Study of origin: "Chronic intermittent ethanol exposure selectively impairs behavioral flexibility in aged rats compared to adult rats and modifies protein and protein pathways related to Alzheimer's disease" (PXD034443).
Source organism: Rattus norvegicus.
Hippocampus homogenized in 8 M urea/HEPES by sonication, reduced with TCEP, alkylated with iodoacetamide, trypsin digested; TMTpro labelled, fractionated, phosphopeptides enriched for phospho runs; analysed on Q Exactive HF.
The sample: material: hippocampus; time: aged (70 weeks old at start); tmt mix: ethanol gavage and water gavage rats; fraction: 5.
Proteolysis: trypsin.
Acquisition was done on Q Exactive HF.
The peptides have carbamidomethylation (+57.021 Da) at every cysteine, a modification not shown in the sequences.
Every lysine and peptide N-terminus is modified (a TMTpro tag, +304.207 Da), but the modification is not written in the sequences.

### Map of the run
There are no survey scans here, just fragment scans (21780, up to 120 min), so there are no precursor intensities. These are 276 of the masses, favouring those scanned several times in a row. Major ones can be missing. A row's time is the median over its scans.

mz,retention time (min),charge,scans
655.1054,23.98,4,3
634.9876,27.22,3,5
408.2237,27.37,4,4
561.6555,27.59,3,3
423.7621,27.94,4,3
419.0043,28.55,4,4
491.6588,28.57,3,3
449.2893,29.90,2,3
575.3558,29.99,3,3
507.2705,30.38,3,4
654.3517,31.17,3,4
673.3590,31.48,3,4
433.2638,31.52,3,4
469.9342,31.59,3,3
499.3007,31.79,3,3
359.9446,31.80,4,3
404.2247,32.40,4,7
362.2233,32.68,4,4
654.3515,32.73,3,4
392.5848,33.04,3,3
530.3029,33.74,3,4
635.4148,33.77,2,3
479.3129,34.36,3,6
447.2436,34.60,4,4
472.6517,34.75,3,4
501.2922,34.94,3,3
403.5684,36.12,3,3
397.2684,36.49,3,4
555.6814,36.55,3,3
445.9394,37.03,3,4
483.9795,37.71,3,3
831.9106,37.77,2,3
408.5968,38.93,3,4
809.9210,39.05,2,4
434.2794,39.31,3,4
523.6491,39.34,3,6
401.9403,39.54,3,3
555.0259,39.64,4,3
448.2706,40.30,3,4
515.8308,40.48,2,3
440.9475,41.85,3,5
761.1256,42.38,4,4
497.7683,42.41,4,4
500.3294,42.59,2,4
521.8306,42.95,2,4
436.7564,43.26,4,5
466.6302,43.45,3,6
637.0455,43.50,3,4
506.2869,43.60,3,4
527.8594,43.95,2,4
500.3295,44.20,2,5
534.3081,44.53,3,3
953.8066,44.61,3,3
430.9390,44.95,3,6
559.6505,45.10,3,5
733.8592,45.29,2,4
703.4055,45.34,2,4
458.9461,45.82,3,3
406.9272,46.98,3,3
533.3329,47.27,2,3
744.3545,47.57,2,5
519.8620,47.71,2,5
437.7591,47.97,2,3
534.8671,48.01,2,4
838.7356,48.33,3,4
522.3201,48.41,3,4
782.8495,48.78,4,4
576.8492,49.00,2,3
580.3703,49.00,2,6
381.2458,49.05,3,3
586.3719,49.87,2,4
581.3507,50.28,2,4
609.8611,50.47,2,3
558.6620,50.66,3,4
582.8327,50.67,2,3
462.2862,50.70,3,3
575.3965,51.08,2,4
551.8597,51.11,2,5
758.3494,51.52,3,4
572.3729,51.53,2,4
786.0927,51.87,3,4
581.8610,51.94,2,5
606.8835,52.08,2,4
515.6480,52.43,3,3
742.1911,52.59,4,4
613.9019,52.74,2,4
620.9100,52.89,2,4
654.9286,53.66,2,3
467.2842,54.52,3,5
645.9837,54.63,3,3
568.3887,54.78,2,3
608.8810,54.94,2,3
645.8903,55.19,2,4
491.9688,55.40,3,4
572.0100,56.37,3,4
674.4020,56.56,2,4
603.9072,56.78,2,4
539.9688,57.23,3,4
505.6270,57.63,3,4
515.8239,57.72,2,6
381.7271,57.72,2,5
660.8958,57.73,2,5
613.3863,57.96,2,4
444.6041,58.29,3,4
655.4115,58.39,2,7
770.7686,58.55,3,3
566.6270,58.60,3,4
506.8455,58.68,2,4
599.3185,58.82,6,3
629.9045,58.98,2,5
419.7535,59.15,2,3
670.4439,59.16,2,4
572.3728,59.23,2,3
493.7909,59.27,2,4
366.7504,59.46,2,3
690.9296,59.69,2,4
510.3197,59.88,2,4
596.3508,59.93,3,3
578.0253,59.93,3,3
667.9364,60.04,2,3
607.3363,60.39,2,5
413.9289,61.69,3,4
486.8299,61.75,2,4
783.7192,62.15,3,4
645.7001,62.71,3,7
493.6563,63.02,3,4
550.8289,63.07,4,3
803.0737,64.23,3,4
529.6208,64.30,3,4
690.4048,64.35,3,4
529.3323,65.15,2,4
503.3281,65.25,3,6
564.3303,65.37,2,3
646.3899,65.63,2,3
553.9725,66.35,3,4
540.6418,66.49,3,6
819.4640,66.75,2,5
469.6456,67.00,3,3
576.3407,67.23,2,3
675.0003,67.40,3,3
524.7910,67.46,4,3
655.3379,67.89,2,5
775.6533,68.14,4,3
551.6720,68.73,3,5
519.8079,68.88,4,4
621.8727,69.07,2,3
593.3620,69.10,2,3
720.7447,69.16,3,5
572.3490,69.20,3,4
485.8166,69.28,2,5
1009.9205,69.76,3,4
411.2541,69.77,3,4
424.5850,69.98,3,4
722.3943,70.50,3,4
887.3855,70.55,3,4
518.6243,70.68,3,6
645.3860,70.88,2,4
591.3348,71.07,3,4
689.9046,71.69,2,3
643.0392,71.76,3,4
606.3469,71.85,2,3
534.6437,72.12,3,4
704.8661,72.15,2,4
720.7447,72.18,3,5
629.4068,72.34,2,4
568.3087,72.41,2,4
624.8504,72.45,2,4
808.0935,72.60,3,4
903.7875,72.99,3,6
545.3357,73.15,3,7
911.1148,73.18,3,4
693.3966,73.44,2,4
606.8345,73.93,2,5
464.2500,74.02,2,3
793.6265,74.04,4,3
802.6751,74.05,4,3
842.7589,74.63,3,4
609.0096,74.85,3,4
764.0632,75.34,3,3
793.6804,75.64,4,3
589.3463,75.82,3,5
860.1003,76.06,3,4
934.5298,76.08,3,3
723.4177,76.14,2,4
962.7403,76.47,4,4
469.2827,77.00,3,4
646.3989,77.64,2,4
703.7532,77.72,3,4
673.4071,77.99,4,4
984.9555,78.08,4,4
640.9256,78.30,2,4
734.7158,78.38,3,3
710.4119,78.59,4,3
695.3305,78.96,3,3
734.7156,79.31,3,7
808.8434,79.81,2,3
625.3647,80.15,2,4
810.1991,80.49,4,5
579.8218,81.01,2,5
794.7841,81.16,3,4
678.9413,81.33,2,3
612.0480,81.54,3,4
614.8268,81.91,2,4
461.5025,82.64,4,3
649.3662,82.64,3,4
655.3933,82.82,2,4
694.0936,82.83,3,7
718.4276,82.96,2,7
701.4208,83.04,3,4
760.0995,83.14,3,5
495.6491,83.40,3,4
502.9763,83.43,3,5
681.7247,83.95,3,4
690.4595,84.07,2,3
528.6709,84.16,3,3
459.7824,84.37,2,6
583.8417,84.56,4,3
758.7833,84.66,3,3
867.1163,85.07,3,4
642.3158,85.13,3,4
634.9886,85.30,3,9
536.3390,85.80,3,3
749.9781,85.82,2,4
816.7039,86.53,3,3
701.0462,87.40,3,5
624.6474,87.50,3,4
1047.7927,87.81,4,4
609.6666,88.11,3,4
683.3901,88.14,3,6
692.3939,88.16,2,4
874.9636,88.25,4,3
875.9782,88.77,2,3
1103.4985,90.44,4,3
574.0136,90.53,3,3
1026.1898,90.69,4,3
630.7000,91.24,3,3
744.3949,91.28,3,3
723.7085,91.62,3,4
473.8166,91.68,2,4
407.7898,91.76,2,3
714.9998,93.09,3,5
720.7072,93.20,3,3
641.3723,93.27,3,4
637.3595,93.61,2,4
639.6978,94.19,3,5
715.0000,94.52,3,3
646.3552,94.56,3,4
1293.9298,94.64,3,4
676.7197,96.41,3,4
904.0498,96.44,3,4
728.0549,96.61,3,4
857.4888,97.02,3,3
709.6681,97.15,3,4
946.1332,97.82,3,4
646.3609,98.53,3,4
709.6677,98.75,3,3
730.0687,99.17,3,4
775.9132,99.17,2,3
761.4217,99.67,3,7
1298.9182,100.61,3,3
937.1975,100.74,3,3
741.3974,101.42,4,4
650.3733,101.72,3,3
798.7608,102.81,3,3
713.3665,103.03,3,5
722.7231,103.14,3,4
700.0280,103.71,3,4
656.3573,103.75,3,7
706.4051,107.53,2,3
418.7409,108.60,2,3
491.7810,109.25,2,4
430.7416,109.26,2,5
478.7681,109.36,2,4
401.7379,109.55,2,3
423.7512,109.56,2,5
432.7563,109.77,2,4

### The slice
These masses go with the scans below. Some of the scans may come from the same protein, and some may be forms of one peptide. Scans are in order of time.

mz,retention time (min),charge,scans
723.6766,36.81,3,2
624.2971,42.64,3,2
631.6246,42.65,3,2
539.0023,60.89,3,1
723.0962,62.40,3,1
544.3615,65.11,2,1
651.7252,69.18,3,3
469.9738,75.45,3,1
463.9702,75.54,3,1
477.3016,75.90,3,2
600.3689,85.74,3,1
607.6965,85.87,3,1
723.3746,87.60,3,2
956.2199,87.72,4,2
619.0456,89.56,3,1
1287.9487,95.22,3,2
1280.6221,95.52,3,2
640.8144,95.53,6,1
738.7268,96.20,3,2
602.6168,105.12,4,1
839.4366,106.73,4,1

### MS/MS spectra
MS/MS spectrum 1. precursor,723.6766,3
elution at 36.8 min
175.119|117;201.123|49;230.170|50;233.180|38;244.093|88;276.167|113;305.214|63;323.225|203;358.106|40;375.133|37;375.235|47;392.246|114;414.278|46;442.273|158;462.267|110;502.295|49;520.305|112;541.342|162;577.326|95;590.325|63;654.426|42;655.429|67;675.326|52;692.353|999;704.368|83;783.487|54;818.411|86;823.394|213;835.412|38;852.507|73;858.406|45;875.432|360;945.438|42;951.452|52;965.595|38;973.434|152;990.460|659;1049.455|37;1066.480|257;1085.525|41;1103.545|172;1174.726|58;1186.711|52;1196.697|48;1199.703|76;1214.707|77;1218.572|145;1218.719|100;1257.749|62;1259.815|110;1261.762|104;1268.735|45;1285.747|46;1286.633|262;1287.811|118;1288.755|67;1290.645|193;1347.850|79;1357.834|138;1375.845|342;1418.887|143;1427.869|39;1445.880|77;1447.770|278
Rank 1: SQGDMQDLN(+0.98)GNNQSVTR (high, 99%)
Peak labels: y1 175.119 | VT internal 201.123 | QD internal 244.093 | y2 276.167 | intact tag 305.214 | DMQ internal 375.133 | y3 375.235 | b1 392.246 | y4 462.267 | b2-H2O 502.295 | b2 520.305 | b3 577.326 | y5 590.325 | b4-NH3 675.326 | b4 692.353 | y6 704.368 | y7 818.411 | b5 823.394 | y8-NH3 858.406 | y8 875.432 | b6 951.452 | y9-NH3 973.434 | y9 990.460 | b7-NH3 1049.455 | b7 1066.480 | y10-H2O 1085.525 | y10 1103.545 | y11 1218.572

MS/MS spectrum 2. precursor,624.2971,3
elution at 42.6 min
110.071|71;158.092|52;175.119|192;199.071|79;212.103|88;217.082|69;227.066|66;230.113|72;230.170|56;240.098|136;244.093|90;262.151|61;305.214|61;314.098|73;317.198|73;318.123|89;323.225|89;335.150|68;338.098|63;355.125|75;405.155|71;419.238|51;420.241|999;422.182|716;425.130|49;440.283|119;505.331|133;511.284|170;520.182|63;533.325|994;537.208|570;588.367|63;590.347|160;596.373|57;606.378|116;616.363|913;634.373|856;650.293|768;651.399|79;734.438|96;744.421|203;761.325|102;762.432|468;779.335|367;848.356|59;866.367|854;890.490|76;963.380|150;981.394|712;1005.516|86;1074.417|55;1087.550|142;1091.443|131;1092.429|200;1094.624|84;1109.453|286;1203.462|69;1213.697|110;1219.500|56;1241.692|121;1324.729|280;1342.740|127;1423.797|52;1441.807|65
Rank 1: DLTQQDSELDSCR (high, 99%)
Peak labels: y1-NH3 158.092 | y1 175.119 | SE-H2O internal 199.071 | TQ-H2O internal 212.103 | SE internal 217.082 | TQ internal 230.113 | QD internal 244.093 | intact tag 305.214 | y2-NH3 318.123 | y2 335.150 | y3-NH3 405.155 | b1 420.241 | y3 422.182 | a2 505.331 | y4-NH3 520.182 | b2 533.325 | y4 537.208 | a3 606.378 | b3-H2O 616.363 | b3 634.373 | y5 650.293 | a4 734.438 | b4-H2O 744.421 | y6-H2O 761.325 | b4 762.432 | y6 779.335 | y7-H2O 848.356 | y7 866.367 | b5 890.490 | y8-H2O 963.380 | y8 981.394 | b6 1005.516 | y9-H2O 1091.443 | y9-NH3 1092.429 | y9 1109.453 | y10-H2O 1219.500

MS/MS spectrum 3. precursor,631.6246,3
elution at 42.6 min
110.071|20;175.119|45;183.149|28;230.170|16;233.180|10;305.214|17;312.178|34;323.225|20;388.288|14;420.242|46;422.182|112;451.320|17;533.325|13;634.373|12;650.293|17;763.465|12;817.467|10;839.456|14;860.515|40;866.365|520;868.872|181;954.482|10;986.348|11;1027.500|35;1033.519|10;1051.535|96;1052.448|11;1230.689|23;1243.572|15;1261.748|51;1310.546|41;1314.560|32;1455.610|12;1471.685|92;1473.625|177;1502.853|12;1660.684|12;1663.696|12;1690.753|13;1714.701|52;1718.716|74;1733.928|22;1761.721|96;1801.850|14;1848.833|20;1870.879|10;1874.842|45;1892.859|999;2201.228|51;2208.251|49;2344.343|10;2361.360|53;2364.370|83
Against scan 2, this peptide measures about 21.98 Da heavier. The peaks in common include that scan's b1, b2, b3, y1, y3, y5 and y7. Shifted by that mass: scan 2's b6 to 1027.500.
Rank 1: DLTQQDSELDSCR with a sodium ion in place of a proton (+21.982 Da); the site is not settled (fairly high, 90%)
Peak labels: y1 175.119 | intact tag 305.214 | b1 420.242 | y3 422.182 | b2 533.325 | b3 634.373 | y5 650.293 | y7 866.365 | y8-NH3 986.348 | b6 1027.500 | b8 1243.572 | y12-H2O 1455.610 | b10 1471.685 | y12 1473.625 | prec 1892.859

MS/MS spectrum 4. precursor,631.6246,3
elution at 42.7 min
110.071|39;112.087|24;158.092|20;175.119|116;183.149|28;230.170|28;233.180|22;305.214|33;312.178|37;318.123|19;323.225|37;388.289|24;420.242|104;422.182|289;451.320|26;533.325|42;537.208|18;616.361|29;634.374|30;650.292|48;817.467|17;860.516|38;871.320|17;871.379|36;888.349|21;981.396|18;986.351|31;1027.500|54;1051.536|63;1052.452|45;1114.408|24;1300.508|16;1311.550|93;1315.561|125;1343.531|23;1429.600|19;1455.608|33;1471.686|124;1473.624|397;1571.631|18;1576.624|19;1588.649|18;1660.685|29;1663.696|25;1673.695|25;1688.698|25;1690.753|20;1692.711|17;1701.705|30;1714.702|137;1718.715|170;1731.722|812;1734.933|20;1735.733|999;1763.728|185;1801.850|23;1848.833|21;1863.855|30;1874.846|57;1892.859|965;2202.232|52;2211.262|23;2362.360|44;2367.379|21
The same precursor as scan 3 and at about the same time. Recurring here: that scan's b2, b3, b6, b10, y1, y3, y5 and y12.
Rank 1: DLTQQDSELDSCR and a sodium ion in place of a proton (+21.982 Da), position not fixed by the fragments (fairly high, 90%)
Peak labels: Imm-R-NH3 112.087 | y1-NH3 158.092 | y1 175.119 | intact tag 305.214 | y2-NH3 318.123 | b1 420.242 | y3 422.182 | b2 533.325 | y4 537.208 | b3-H2O 616.361 | b3 634.374 | y5 650.292 | y8-NH3 986.351 | b6 1027.500 | y9-NH3 1114.408 | y12-H2O 1455.608 | b10 1471.686 | y12 1473.624 | prec 1892.859

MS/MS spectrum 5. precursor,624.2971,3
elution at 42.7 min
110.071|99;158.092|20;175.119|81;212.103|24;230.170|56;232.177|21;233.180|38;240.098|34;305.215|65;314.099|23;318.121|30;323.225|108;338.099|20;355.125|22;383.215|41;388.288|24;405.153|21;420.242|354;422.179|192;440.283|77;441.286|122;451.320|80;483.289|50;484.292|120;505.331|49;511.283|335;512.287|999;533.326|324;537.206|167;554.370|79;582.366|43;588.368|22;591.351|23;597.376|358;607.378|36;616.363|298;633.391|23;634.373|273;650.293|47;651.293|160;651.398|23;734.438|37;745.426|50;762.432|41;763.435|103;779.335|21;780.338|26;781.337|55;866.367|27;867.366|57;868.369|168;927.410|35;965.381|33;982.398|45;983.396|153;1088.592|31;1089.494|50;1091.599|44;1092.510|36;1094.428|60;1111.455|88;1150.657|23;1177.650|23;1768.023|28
The same precursor as scan 2 and at about the same time. The peaks in common include that scan's b3, b4, y1, y3, y4, y5, y6 and y7.
Rank 1: DLTQQDSELDSCR (high, 99%)
Peak labels: y1-NH3 158.092 | y1 175.119 | intact tag 305.215 | y2-NH3 318.121 | y3-NH3 405.153 | b1 420.242 | y3 422.179 | a2 505.331 | b2 533.326 | y4 537.206 | b3-H2O 616.363 | b3 634.373 | y5 650.293 | a4 734.438 | b4 762.432 | y6 779.335 | y7 866.367

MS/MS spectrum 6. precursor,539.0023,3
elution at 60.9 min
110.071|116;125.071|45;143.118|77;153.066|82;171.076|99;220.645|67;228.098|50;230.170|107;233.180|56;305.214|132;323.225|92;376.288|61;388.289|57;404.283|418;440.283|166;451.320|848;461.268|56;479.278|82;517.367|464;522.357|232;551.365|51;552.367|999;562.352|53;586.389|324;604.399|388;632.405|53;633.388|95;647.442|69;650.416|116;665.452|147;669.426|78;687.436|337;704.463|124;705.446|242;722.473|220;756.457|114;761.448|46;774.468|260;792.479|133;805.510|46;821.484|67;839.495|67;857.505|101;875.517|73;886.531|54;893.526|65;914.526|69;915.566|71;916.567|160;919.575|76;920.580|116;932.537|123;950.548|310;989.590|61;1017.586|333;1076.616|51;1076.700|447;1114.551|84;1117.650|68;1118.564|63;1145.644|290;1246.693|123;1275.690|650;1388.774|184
Rank 1: VLSTSTGLTK (high, 99%)
Peak labels: intact tag 305.214 | a1 376.288 | b1 404.283 | y1 451.320 | b2 517.367 | y2 552.367 | b3-H2O 586.389 | b3 604.399 | y3-H2O 647.442 | y3 665.452 | b4-H2O 687.436 | y4-H2O 704.463 | b4 705.446 | y4 722.473 | b5-H2O 774.468 | b5 792.479 | y5-H2O 805.510 | b6-H2O 875.517 | b6 893.526 | b7-H2O 932.537 | b7 950.548

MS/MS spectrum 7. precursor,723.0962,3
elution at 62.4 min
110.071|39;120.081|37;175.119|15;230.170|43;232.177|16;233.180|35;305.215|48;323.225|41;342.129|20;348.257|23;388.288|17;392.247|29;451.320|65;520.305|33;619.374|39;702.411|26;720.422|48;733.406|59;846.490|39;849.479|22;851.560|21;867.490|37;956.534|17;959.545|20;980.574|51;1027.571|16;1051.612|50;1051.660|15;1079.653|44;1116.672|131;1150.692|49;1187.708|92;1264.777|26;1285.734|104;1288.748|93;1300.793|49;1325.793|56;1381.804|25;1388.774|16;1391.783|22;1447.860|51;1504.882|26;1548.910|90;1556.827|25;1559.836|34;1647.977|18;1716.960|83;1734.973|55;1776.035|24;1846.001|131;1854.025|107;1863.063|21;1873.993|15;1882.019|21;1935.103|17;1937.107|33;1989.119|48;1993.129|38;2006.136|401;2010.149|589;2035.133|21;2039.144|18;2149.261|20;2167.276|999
Rank 1: SQVTFLAPVTRPDK (high, 99%)
Peak labels: Imm-F 120.081 | intact tag 305.215 | b1 392.247 | y1 451.320 | b2 520.305 | b3 619.374 | b4-H2O 702.411 | b4 720.422 | b5-H2O 849.479 | b5 867.490 | b6 980.574 | b7 1051.612 | y7 1116.672 | y8 1187.708 | y9 1300.793 | y10 1447.860 | b11 1504.882 | y11 1548.910 | y12 1647.977 | b13 1716.960 | y13 1776.035 | prec 2167.276

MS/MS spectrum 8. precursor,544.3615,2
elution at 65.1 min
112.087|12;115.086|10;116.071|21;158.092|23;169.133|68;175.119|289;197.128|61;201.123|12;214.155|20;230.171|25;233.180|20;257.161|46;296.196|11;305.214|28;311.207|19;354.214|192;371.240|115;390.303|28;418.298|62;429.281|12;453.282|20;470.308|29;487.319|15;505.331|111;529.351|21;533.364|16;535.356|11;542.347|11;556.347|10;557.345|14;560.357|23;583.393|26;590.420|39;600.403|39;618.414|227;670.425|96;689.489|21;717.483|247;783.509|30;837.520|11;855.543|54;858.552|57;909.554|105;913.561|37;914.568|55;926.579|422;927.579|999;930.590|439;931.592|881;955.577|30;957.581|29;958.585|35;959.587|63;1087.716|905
Rank 1: LSIVPVR (high, 99%)
Peak labels: Imm-R-NH3 112.087 | y1-NH3 158.092 | y1 175.119 | y2-NH3 257.161 | VPV internal 296.196 | intact tag 305.214 | y3-NH3 354.214 | y3 371.240 | a1 390.303 | b1 418.298 | y4-NH3 453.282 | y4 470.308 | b2-H2O 487.319 | b2 505.331 | prec-H2O^2+ 535.356 | y5 583.393 | a3 590.420 | b3-H2O 600.403 | b3 618.414 | y6 670.425 | a4 689.489 | b4 717.483 | prec 1087.716

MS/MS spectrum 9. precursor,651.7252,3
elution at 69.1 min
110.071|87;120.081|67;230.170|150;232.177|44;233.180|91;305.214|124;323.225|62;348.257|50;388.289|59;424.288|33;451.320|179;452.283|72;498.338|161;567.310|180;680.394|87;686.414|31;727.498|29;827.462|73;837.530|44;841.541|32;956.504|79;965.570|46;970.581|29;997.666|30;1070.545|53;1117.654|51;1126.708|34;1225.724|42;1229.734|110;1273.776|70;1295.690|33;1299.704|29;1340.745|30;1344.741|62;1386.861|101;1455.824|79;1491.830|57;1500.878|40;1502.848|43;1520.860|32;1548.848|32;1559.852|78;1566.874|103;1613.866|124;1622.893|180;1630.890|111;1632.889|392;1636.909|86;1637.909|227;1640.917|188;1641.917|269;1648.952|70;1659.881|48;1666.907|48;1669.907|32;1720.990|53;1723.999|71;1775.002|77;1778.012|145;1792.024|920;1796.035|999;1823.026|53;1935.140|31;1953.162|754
Rank 1: FDLFENKK (fairly high, 90%)
Peak labels: Imm-F 120.081 | intact tag 305.214 | a1 424.288 | y1 451.320 | b1 452.283 | b2 567.310 | b3 680.394 | b4 827.462 | b5 956.504 | y3 997.666 | b6 1070.545 | y4 1126.708 | y5 1273.776 | y6 1386.861 | b7 1502.848 | prec 1953.162

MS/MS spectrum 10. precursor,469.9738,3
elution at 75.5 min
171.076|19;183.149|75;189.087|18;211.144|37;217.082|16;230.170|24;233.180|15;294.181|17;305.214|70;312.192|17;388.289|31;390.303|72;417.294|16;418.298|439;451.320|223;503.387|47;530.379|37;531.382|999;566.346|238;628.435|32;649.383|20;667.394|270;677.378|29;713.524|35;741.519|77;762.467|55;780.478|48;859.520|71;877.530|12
Rank 1: LLPLTDK (high, 99%)
Peak labels: LP-CO internal 183.149 | TD-CO internal 189.087 | LP internal 211.144 | TD internal 217.082 | PLT-H2O internal 294.181 | intact tag 305.214 | PLT internal 312.192 | a1 390.303 | b1 418.298 | y1 451.320 | a2 503.387 | b2 531.382 | y2 566.346 | b3 628.435 | y3-H2O 649.383 | y3 667.394 | a4 713.524 | b4 741.519 | y4-H2O 762.467 | y4 780.478 | y5-H2O 859.520 | y5 877.530

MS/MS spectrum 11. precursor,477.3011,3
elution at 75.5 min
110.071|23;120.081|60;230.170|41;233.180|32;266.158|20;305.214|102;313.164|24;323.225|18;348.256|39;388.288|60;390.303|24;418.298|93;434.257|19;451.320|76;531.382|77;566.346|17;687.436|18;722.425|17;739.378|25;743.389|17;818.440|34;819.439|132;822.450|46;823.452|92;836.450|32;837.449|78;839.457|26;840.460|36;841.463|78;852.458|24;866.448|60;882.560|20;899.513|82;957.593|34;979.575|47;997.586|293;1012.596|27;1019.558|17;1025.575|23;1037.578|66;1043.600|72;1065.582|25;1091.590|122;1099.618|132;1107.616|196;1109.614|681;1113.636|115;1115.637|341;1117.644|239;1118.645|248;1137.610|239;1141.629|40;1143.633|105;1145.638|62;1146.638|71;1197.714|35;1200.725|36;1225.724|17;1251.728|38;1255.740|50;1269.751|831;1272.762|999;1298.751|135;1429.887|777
Rank 1: no peptide assigned

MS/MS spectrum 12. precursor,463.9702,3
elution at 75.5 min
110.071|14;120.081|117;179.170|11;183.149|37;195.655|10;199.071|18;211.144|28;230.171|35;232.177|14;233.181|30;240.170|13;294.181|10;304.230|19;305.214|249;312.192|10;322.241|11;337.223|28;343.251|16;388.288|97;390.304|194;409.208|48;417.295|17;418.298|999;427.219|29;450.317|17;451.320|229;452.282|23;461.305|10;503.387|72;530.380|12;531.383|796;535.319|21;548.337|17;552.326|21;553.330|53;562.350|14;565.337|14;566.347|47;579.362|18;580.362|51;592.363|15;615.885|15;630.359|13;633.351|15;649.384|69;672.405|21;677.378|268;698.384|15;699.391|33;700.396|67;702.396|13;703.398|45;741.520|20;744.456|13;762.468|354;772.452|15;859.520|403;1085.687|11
Relative to scan 10, the neutral mass is about 18.01 Da lighter. Recurring here: that scan's b1, b2, b4, y1 and y2. Shifted by that mass: that scan's y3 to 649.384, y4 to 762.468, y5 to 859.520.
Rank 1: LLPLT(-18.01)DK (fairly high, 90%)
Peak labels: LP-CO internal 183.149 | T(-18.01)D internal 199.071 | LP internal 211.144 | PLT(-18.01) internal 294.181 | intact tag 305.214 | a1 390.304 | PLT(-18.01)D internal 409.208 | b1 418.298 | y1 451.320 | a2 503.387 | b2 531.383 | y2-H2O 548.337 | y2 566.347 | y3 649.384 | b4 741.520 | y4-H2O 744.456 | y4 762.468 | y5 859.520

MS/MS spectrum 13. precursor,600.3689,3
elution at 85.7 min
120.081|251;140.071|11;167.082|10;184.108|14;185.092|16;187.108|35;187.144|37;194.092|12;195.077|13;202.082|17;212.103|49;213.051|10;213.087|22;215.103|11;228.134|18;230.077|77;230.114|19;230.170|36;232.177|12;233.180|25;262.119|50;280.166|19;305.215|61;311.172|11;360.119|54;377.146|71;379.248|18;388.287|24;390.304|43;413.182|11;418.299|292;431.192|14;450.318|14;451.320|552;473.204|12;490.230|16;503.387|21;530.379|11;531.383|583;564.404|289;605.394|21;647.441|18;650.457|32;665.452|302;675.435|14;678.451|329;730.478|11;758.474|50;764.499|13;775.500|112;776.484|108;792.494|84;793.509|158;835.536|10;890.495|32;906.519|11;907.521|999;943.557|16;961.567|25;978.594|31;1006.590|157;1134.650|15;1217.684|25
Rank 1: LLFNDVQTLK (high, 99%)
Peak labels: Imm-F 120.081 | DV-CO internal 187.108 | ND-CO internal 202.082 | QT-H2O internal 212.103 | DV internal 215.103 | VQ internal 228.134 | ND internal 230.077 | QT internal 230.114 | FN internal 262.119 | intact tag 305.215 | FND internal 377.146 | a1 390.304 | b1 418.299 | y1 451.320 | LFND internal 490.230 | a2 503.387 | b2 531.383 | y2 564.404 | y3-H2O 647.441 | a3 650.457 | y3 665.452 | b3 678.451 | a4 764.499 | y4-H2O 775.500 | y4-NH3 776.484 | b4 792.494 | y4 793.509 | b5-NH3 890.495 | b5 907.521 | a6 978.594 | b6 1006.590 | b7 1134.650 | b8-H2O 1217.684

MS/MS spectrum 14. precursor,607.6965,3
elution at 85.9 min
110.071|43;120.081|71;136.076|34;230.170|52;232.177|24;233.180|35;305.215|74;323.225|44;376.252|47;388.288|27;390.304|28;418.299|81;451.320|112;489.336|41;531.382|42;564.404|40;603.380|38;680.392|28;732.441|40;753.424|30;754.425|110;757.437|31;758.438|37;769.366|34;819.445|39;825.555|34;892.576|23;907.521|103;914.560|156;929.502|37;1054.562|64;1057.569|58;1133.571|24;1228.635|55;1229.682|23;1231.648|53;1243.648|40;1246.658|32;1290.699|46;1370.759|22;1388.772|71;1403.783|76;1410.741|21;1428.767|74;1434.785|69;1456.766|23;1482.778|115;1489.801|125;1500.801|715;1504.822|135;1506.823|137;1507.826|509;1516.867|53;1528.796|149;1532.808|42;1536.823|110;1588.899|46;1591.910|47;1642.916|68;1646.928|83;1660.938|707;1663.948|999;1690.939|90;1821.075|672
Rank 1: LLFNDVQTLK and a sodium ion in place of a proton (+21.982 Da), position not fixed by the fragments (very low, 30%)
Peak labels: Imm-F 120.081 | intact tag 305.215 | a1 390.304 | b1 418.299 | y1 451.320 | b2 531.382 | y2 564.404 | y5 892.576 | b5 929.502 | y8 1290.699 | b9 1370.759 | y9 1403.783 | prec 1821.075

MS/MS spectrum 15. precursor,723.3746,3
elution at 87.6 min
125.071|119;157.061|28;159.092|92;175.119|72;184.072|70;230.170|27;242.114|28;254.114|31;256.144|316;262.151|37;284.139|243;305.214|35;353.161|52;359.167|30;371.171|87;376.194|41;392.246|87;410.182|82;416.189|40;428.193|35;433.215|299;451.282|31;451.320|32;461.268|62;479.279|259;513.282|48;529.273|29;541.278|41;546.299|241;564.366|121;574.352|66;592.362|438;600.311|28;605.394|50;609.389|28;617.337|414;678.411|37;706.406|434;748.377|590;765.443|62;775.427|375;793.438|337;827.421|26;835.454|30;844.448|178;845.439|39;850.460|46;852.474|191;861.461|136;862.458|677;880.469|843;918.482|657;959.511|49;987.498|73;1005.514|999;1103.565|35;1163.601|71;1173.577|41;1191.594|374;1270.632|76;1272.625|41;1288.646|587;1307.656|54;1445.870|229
Rank 1: SSLNSSPWSGLMALGNSR (high, 99%)
Peak labels: Imm-W 159.092 | y1 175.119 | PW-CO internal 256.144 | y2 262.151 | PW internal 284.139 | intact tag 305.214 | SPW-H2O internal 353.161 | y3-NH3 359.167 | SPW internal 371.171 | y3 376.194 | b1 392.246 | y4-NH3 416.189 | PWSG internal 428.193 | y4 433.215 | a2 451.282 | b2-H2O 461.268 | b2 479.279 | y5-NH3 529.273 | PWSGL internal 541.278 | y5 546.299 | a3 564.366 | b3-H2O 574.352 | b3 592.362 | y6-NH3 600.311 | y6 617.337 | a4 678.411 | b4 706.406 | y7 748.377 | a5 765.443 | b5-H2O 775.427 | b5 793.438 | a6 852.474 | y8 861.461 | b6-H2O 862.458 | b6 880.469 | y9 918.482 | b7-H2O 959.511 | y10-H2O 987.498 | y10 1005.514 | b8 1163.601 | y11-H2O 1173.577 | y11 1191.594 | y12-H2O 1270.632 | y12 1288.646 | b10 1307.656

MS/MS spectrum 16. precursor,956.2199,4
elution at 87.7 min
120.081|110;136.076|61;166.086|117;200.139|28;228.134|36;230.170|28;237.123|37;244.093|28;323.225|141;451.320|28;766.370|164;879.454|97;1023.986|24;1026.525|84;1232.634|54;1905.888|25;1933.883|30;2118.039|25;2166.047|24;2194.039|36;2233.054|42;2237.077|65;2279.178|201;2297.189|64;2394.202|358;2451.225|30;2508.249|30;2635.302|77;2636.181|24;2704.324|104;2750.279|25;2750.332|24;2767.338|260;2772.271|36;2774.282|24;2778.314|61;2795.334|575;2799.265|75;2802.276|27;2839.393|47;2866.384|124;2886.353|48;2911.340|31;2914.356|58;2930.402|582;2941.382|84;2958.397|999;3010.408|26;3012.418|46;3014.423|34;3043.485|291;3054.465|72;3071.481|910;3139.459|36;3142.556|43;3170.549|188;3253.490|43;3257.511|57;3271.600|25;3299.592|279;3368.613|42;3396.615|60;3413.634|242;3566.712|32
Rank 1: no peptide assigned

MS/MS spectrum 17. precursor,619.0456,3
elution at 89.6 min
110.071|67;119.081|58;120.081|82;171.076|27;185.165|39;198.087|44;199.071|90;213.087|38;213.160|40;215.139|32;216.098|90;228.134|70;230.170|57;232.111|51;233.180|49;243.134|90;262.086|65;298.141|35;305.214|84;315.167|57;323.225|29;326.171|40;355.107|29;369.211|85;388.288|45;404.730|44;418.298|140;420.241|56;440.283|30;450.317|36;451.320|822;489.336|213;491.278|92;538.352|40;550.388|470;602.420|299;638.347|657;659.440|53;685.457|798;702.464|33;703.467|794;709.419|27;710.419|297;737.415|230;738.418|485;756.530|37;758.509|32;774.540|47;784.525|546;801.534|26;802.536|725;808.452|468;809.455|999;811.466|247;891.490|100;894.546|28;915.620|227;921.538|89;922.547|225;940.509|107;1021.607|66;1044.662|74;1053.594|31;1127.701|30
Rank 1: LALTVLETCVK (high, 99%)
Peak labels: VL-CO internal 185.165 | VL internal 213.160 | LT internal 215.139 | LE internal 243.134 | TC internal 262.086 | intact tag 305.214 | b1 418.298 | y1 451.320 | b2 489.336 | y2 550.388 | b3 602.420 | b4-H2O 685.457 | b4 703.467 | y3 710.419 | a5 774.540 | b5-H2O 784.525 | b5 802.536 | y4 811.466 | b6 915.620 | y5 940.509 | b7 1044.662 | y6 1053.594 | b8-H2O 1127.701

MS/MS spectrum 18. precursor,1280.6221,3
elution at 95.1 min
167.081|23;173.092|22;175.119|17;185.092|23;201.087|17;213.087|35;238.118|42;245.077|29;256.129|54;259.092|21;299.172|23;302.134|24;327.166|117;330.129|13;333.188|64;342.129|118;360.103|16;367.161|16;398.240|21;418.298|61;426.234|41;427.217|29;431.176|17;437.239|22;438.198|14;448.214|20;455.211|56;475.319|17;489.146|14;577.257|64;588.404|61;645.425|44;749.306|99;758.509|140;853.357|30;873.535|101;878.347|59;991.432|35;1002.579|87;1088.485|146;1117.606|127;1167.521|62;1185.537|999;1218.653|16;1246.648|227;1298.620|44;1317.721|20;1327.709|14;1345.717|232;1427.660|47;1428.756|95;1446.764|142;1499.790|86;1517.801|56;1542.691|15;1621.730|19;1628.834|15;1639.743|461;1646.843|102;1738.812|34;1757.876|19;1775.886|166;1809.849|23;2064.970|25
Rank 1: LGLGIDEDEVTAEEPSAAVPDEIPPLEGDEDASR (high, 99%)
Peak labels: PS-H2O internal 167.081 | TA internal 173.092 | y1 175.119 | PS internal 185.092 | AE internal 201.087 | PD internal 213.087 | PSA-H2O internal 238.118 | DE internal 245.077 | PSA internal 256.129 | EE internal 259.092 | TAE internal 302.134 | PSAA internal 327.166 | AEE internal 330.129 | y3 333.188 | PDE internal 342.129 | DED internal 360.103 | b1 418.298 | PSAAV internal 426.234 | TAEE internal 431.176 | EIPP internal 437.239 | y4 448.214 | PDEI internal 455.211 | b2 475.319 | DEDE internal 489.146 | y5 577.257 | b3 588.404 | b4 645.425 | y7 749.306 | b5 758.509 | b6 873.535 | y8 878.347 | y9 991.432 | b7 1002.579 | y10 1088.485 | b8 1117.606 | y11-H2O 1167.521 | y11 1185.537 | a9 1218.653 | b9 1246.648 | y12 1298.620 | a10 1317.721 | b10-H2O 1327.709 | b10 1345.717 | y13 1427.660 | b11-H2O 1428.756 | b11 1446.764 | b12-H2O 1499.790 | b12 1517.801 | y14 1542.691 | y15-H2O 1621.730 | b13-H2O 1628.834 | y15 1639.743 | b13 1646.843 | y16 1738.812 | b14-H2O 1757.876 | b14 1775.886 | y17 1809.849 | y20 2064.970

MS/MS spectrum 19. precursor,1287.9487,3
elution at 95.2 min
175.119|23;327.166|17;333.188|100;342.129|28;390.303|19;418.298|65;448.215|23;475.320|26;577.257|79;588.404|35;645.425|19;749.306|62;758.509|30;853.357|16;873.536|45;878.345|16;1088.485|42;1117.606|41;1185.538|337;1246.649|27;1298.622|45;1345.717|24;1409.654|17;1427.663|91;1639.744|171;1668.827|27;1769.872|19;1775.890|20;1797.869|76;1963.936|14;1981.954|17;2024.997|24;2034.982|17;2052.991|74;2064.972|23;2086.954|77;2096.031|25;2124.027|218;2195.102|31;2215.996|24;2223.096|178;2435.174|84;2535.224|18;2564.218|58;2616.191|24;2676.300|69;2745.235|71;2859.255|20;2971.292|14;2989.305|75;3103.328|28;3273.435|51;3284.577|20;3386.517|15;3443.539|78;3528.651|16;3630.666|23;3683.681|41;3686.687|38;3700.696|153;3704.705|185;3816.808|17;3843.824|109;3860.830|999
Relative to scan 18, this peptide measures about 21.98 Da heavier. Recurring here: that scan's y7, y8, y10, y11, y12, y13, y15 and y20. Shifted by that mass: scan 18's b14 to 1797.869.
Rank 1: LGLGIDEDEVTAEEPSAAVPDEIPPLEGDEDASR plus a sodium ion in place of a proton (+21.982 Da), site not determined (fairly high, 90%)
Peak labels: y1 175.119 | PSAA internal 327.166 | y3 333.188 | PDE internal 342.129 | a1 390.303 | b1 418.298 | y4 448.215 | b2 475.320 | y5 577.257 | b3 588.404 | b4 645.425 | y7 749.306 | b5 758.509 | b6 873.536 | y8 878.345 | y10 1088.485 | b8 1117.606 | y11 1185.538 | b9 1246.649 | y12 1298.622 | b10 1345.717 | y13-H2O 1409.654 | y13 1427.663 | y15 1639.744 | a14 1769.872 | b14 1797.869 | b16-H2O 1963.936 | b16 1981.954 | a17 2024.997 | b17-H2O 2034.982 | b17 2052.991 | y20 2064.972 | a18 2096.031 | b18 2124.027 | a19 2195.102 | y21 2215.996 | b19 2223.096 | b21 2435.174 | b22 2564.218 | y25 2616.191 | y26 2745.235 | y28-H2O 2971.292 | y28 2989.305

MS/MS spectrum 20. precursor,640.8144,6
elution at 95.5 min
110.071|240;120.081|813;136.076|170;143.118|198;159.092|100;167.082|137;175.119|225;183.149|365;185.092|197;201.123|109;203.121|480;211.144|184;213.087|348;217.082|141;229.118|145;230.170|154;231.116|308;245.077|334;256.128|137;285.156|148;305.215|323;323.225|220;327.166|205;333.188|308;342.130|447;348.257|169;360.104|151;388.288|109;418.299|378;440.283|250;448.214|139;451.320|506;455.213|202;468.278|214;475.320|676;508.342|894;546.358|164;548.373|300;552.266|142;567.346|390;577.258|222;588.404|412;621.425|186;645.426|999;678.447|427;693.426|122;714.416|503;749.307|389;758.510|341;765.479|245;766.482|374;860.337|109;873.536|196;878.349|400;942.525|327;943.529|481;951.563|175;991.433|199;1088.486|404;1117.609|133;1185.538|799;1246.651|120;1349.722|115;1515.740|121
Same neutral mass as scan 18, in a different charge state and at about the same time. The peaks in common include scan 18's y3, y4, y5, y7, y8, y9, y10 and y11.
Rank 1: LGLGIDEDEVTAEEPSAAVPDEIPPLEGDEDASR (high, 99%)
Peak labels: y1 175.119 | PSA internal 256.128 | intact tag 305.215 | PSAA internal 327.166 | y3 333.188 | PDE internal 342.130 | DED internal 360.104 | b1 418.299 | y4 448.214 | PDEI internal 455.213 | b2 475.320 | PDEIP internal 552.266 | y5 577.258 | b3 588.404 | b4 645.426 | y7 749.307 | b5 758.510 | y8-H2O 860.337 | b6 873.536 | y8 878.349 | y9 991.433 | y10 1088.486 | b8 1117.609 | y11 1185.538 | b9 1246.651

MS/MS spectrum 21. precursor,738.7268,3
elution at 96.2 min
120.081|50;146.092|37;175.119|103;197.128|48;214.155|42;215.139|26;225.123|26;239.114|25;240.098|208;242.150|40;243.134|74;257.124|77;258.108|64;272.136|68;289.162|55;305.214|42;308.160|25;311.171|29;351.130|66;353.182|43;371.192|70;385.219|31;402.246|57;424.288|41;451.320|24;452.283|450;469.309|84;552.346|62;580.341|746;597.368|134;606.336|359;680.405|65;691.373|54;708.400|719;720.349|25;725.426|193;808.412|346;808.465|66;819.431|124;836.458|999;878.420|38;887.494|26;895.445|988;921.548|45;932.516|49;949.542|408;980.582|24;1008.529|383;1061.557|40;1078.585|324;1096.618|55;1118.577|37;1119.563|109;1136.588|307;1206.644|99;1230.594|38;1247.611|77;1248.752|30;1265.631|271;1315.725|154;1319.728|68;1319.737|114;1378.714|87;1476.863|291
Rank 1: FQQQLEQLSAMGFLNR (high, 99%)
Peak labels: Imm-F 120.081 | y1 175.119 | QL-CO internal 214.155 | LE-CO internal 215.139 | LE-H2O internal 225.123 | EQ-H2O internal 240.098 | QL internal 242.150 | LE internal 243.134 | QQ internal 257.124 | EQ internal 258.108 | y2-NH3 272.136 | y2 289.162 | intact tag 305.214 | QLE-H2O internal 353.182 | QLE internal 371.192 | y3-NH3 385.219 | y3 402.246 | a1 424.288 | b1 452.283 | a2 552.346 | b2 580.341 | y5 606.336 | a3 680.405 | b3-NH3 691.373 | b3 708.400 | y6-NH3 720.349 | y7 808.412 | a4 808.465 | b4-NH3 819.431 | b4 836.458 | y8-NH3 878.420 | y8 895.445 | a5 921.548 | b5-NH3 932.516 | b5 949.542 | y9 1008.529 | b6-NH3 1061.557 | b6 1078.585 | y10-H2O 1118.577 | y10-NH3 1119.563 | y10 1136.588 | b7 1206.644 | y11-H2O 1247.611 | y11 1265.631 | b8 1319.728 | y12 1378.714

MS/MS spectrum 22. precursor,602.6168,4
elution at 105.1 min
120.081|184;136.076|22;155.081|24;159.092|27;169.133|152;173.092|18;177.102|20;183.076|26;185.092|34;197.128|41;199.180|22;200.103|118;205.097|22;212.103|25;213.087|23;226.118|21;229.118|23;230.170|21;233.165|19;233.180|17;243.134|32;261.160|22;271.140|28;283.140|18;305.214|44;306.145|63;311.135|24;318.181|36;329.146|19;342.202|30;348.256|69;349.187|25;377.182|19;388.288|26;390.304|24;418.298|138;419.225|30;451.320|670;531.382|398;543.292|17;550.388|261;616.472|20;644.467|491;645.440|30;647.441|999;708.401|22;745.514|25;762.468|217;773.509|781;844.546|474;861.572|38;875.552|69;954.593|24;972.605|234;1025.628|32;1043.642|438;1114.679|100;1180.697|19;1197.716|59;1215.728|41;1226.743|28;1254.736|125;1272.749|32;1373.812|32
Rank 1: LLLEAQAATGFLLDPVK (high, 99%)
Peak labels: Imm-F 120.081 | AT-H2O internal 155.081 | PV-CO internal 169.133 | AT internal 173.092 | GF-CO internal 177.102 | DP-CO internal 185.092 | PV internal 197.128 | AQ internal 200.103 | GF internal 205.097 | DP internal 213.087 | LD internal 229.118 | FL-CO internal 233.165 | LE internal 243.134 | FL internal 261.160 | AQA internal 271.140 | intact tag 305.214 | TGF internal 306.145 | EAQ-H2O internal 311.135 | GFL internal 318.181 | EAQ internal 329.146 | LLD internal 342.202 | ATGF internal 377.182 | a1 390.304 | b1 418.298 | y1 451.320 | b2 531.382 | y2 550.388 | a3 616.472 | b3 644.467 | y3 647.441 | a4 745.514 | y4 762.468 | b4 773.509 | b5 844.546 | y5 875.552 | b6-H2O 954.593 | b6 972.605 | b7-H2O 1025.628 | b7 1043.642 | b8 1114.679 | b9-H2O 1197.716 | b9 1215.728 | b10-H2O 1254.736 | b10 1272.749

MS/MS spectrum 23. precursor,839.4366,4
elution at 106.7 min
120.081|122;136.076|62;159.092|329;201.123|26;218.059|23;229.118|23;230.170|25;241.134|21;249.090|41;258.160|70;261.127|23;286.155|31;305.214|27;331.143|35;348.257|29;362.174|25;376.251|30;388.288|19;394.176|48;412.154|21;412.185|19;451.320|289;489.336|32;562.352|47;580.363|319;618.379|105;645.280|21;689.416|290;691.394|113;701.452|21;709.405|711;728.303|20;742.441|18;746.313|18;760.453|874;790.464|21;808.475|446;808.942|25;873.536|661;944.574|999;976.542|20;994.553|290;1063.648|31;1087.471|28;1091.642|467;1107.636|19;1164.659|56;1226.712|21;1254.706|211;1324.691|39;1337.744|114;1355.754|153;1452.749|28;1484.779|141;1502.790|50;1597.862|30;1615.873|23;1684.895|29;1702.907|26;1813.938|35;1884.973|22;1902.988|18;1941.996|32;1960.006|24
Rank 1: ALEAALAFYTM(+15.99)LSEAGACGLWVEEK (high, 99%)
Peak labels: Imm-F 120.081 | Imm-Y 136.076 | Imm-W 159.092 | LS internal 201.123 | CG internal 218.059 | VE internal 229.118 | TM(+15.99) internal 249.090 | WV-CO internal 258.160 | M(+15.99)L internal 261.127 | WV internal 286.155 | intact tag 305.214 | CGL internal 331.143 | a1 348.257 | TM(+15.99)L internal 362.174 | b1 376.251 | FYT-H2O internal 394.176 | YTM(+15.99) internal 412.154 | FYT internal 412.185 | y1 451.320 | b2 489.336 | y2-H2O 562.352 | y2 580.363 | b3 618.379 | b4 689.416 | y3-H2O 691.394 | y3 709.405 | b5-H2O 742.441 | b5 760.453 | y4-H2O 790.464 | y4 808.475 | b6 873.536 | b7 944.574 | y5-H2O 976.542 | y5 994.553 | a8 1063.648 | b8 1091.642 | y6 1107.636 | y7 1164.659 | a9 1226.712 | b9 1254.706 | y8 1324.691 | b10-H2O 1337.744 | b10 1355.754 | y10 1452.749 | b11-H2O 1484.779 | b11 1502.790 | b12-H2O 1597.862 | b12 1615.873 | b13-H2O 1684.895 | b13 1702.907 | b14-H2O 1813.938 | b15-H2O 1884.973 | b15 1902.988 | b16-H2O 1941.996 | b16 1960.006

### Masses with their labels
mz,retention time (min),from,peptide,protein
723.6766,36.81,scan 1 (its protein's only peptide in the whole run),SQGDMQDLN(+0.98)GNNQSVTR,Stat3 (rests on one peptide)
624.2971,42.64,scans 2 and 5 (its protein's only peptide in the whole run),DLTQQDSELDSCR,Cep170b (rests on one peptide)
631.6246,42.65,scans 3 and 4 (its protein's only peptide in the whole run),DLTQQDSELDSCR with a sodium ion in place of a proton (+21.982 Da); the site is not settled,Cep170b (rests on one peptide)
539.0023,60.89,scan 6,VLSTSTGLTK,Rbm26
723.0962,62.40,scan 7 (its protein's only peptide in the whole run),SQVTFLAPVTRPDK,Fahd2a (rests on one peptide)
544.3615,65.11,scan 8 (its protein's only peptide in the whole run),LSIVPVR,Rps2 (rests on one peptide)
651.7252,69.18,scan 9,FDLFENKK,Hsp90ab1
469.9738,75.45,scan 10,LLPLTDK,Plec
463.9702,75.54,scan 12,LLPLT(-18.01)DK,Plec
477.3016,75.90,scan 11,unknown,-
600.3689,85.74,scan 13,LLFNDVQTLK,Plec
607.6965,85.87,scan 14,LLFNDVQTLK + a sodium ion in place of a proton (+21.982 Da) (site open) (only a guess),"Plec, if the peptide is right"
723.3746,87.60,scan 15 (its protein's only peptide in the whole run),SSLNSSPWSGLMALGNSR,Stt3b (rests on one peptide)
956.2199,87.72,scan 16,unknown,-
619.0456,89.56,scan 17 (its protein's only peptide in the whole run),LALTVLETCVK,Tom1l2 (rests on one peptide)
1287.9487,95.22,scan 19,"LGLGIDEDEVTAEEPSAAVPDEIPPLEGDEDASR plus a sodium ion in place of a proton (+21.982 Da), site not determined",Hsp90ab1
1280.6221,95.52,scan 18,LGLGIDEDEVTAEEPSAAVPDEIPPLEGDEDASR,Hsp90ab1
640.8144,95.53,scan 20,LGLGIDEDEVTAEEPSAAVPDEIPPLEGDEDASR,Hsp90ab1
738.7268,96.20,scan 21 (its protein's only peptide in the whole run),FQQQLEQLSAMGFLNR,Ubqln1 (rests on one peptide)
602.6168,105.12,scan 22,LLLEAQAATGFLLDPVK,Plec
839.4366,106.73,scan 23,ALEAALAFYTM(+15.99)LSEAGACGLWVEEK,Sptbn2

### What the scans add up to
- Scans 9, 18, 19 and 20: 2 peptides of Heat shock protein HSP 90-beta (Hsp90ab1, P34058). These scans cover residues 341-348 and 686-719 of its 724 residues.
- Scans 10, 12, 13 and 22: 3 peptides of Plectin (Plec, P30427). These scans cover residues 594-603, 3021-3027 and 3862-3878 of its 4687 residues. Scan 14 may belong here too.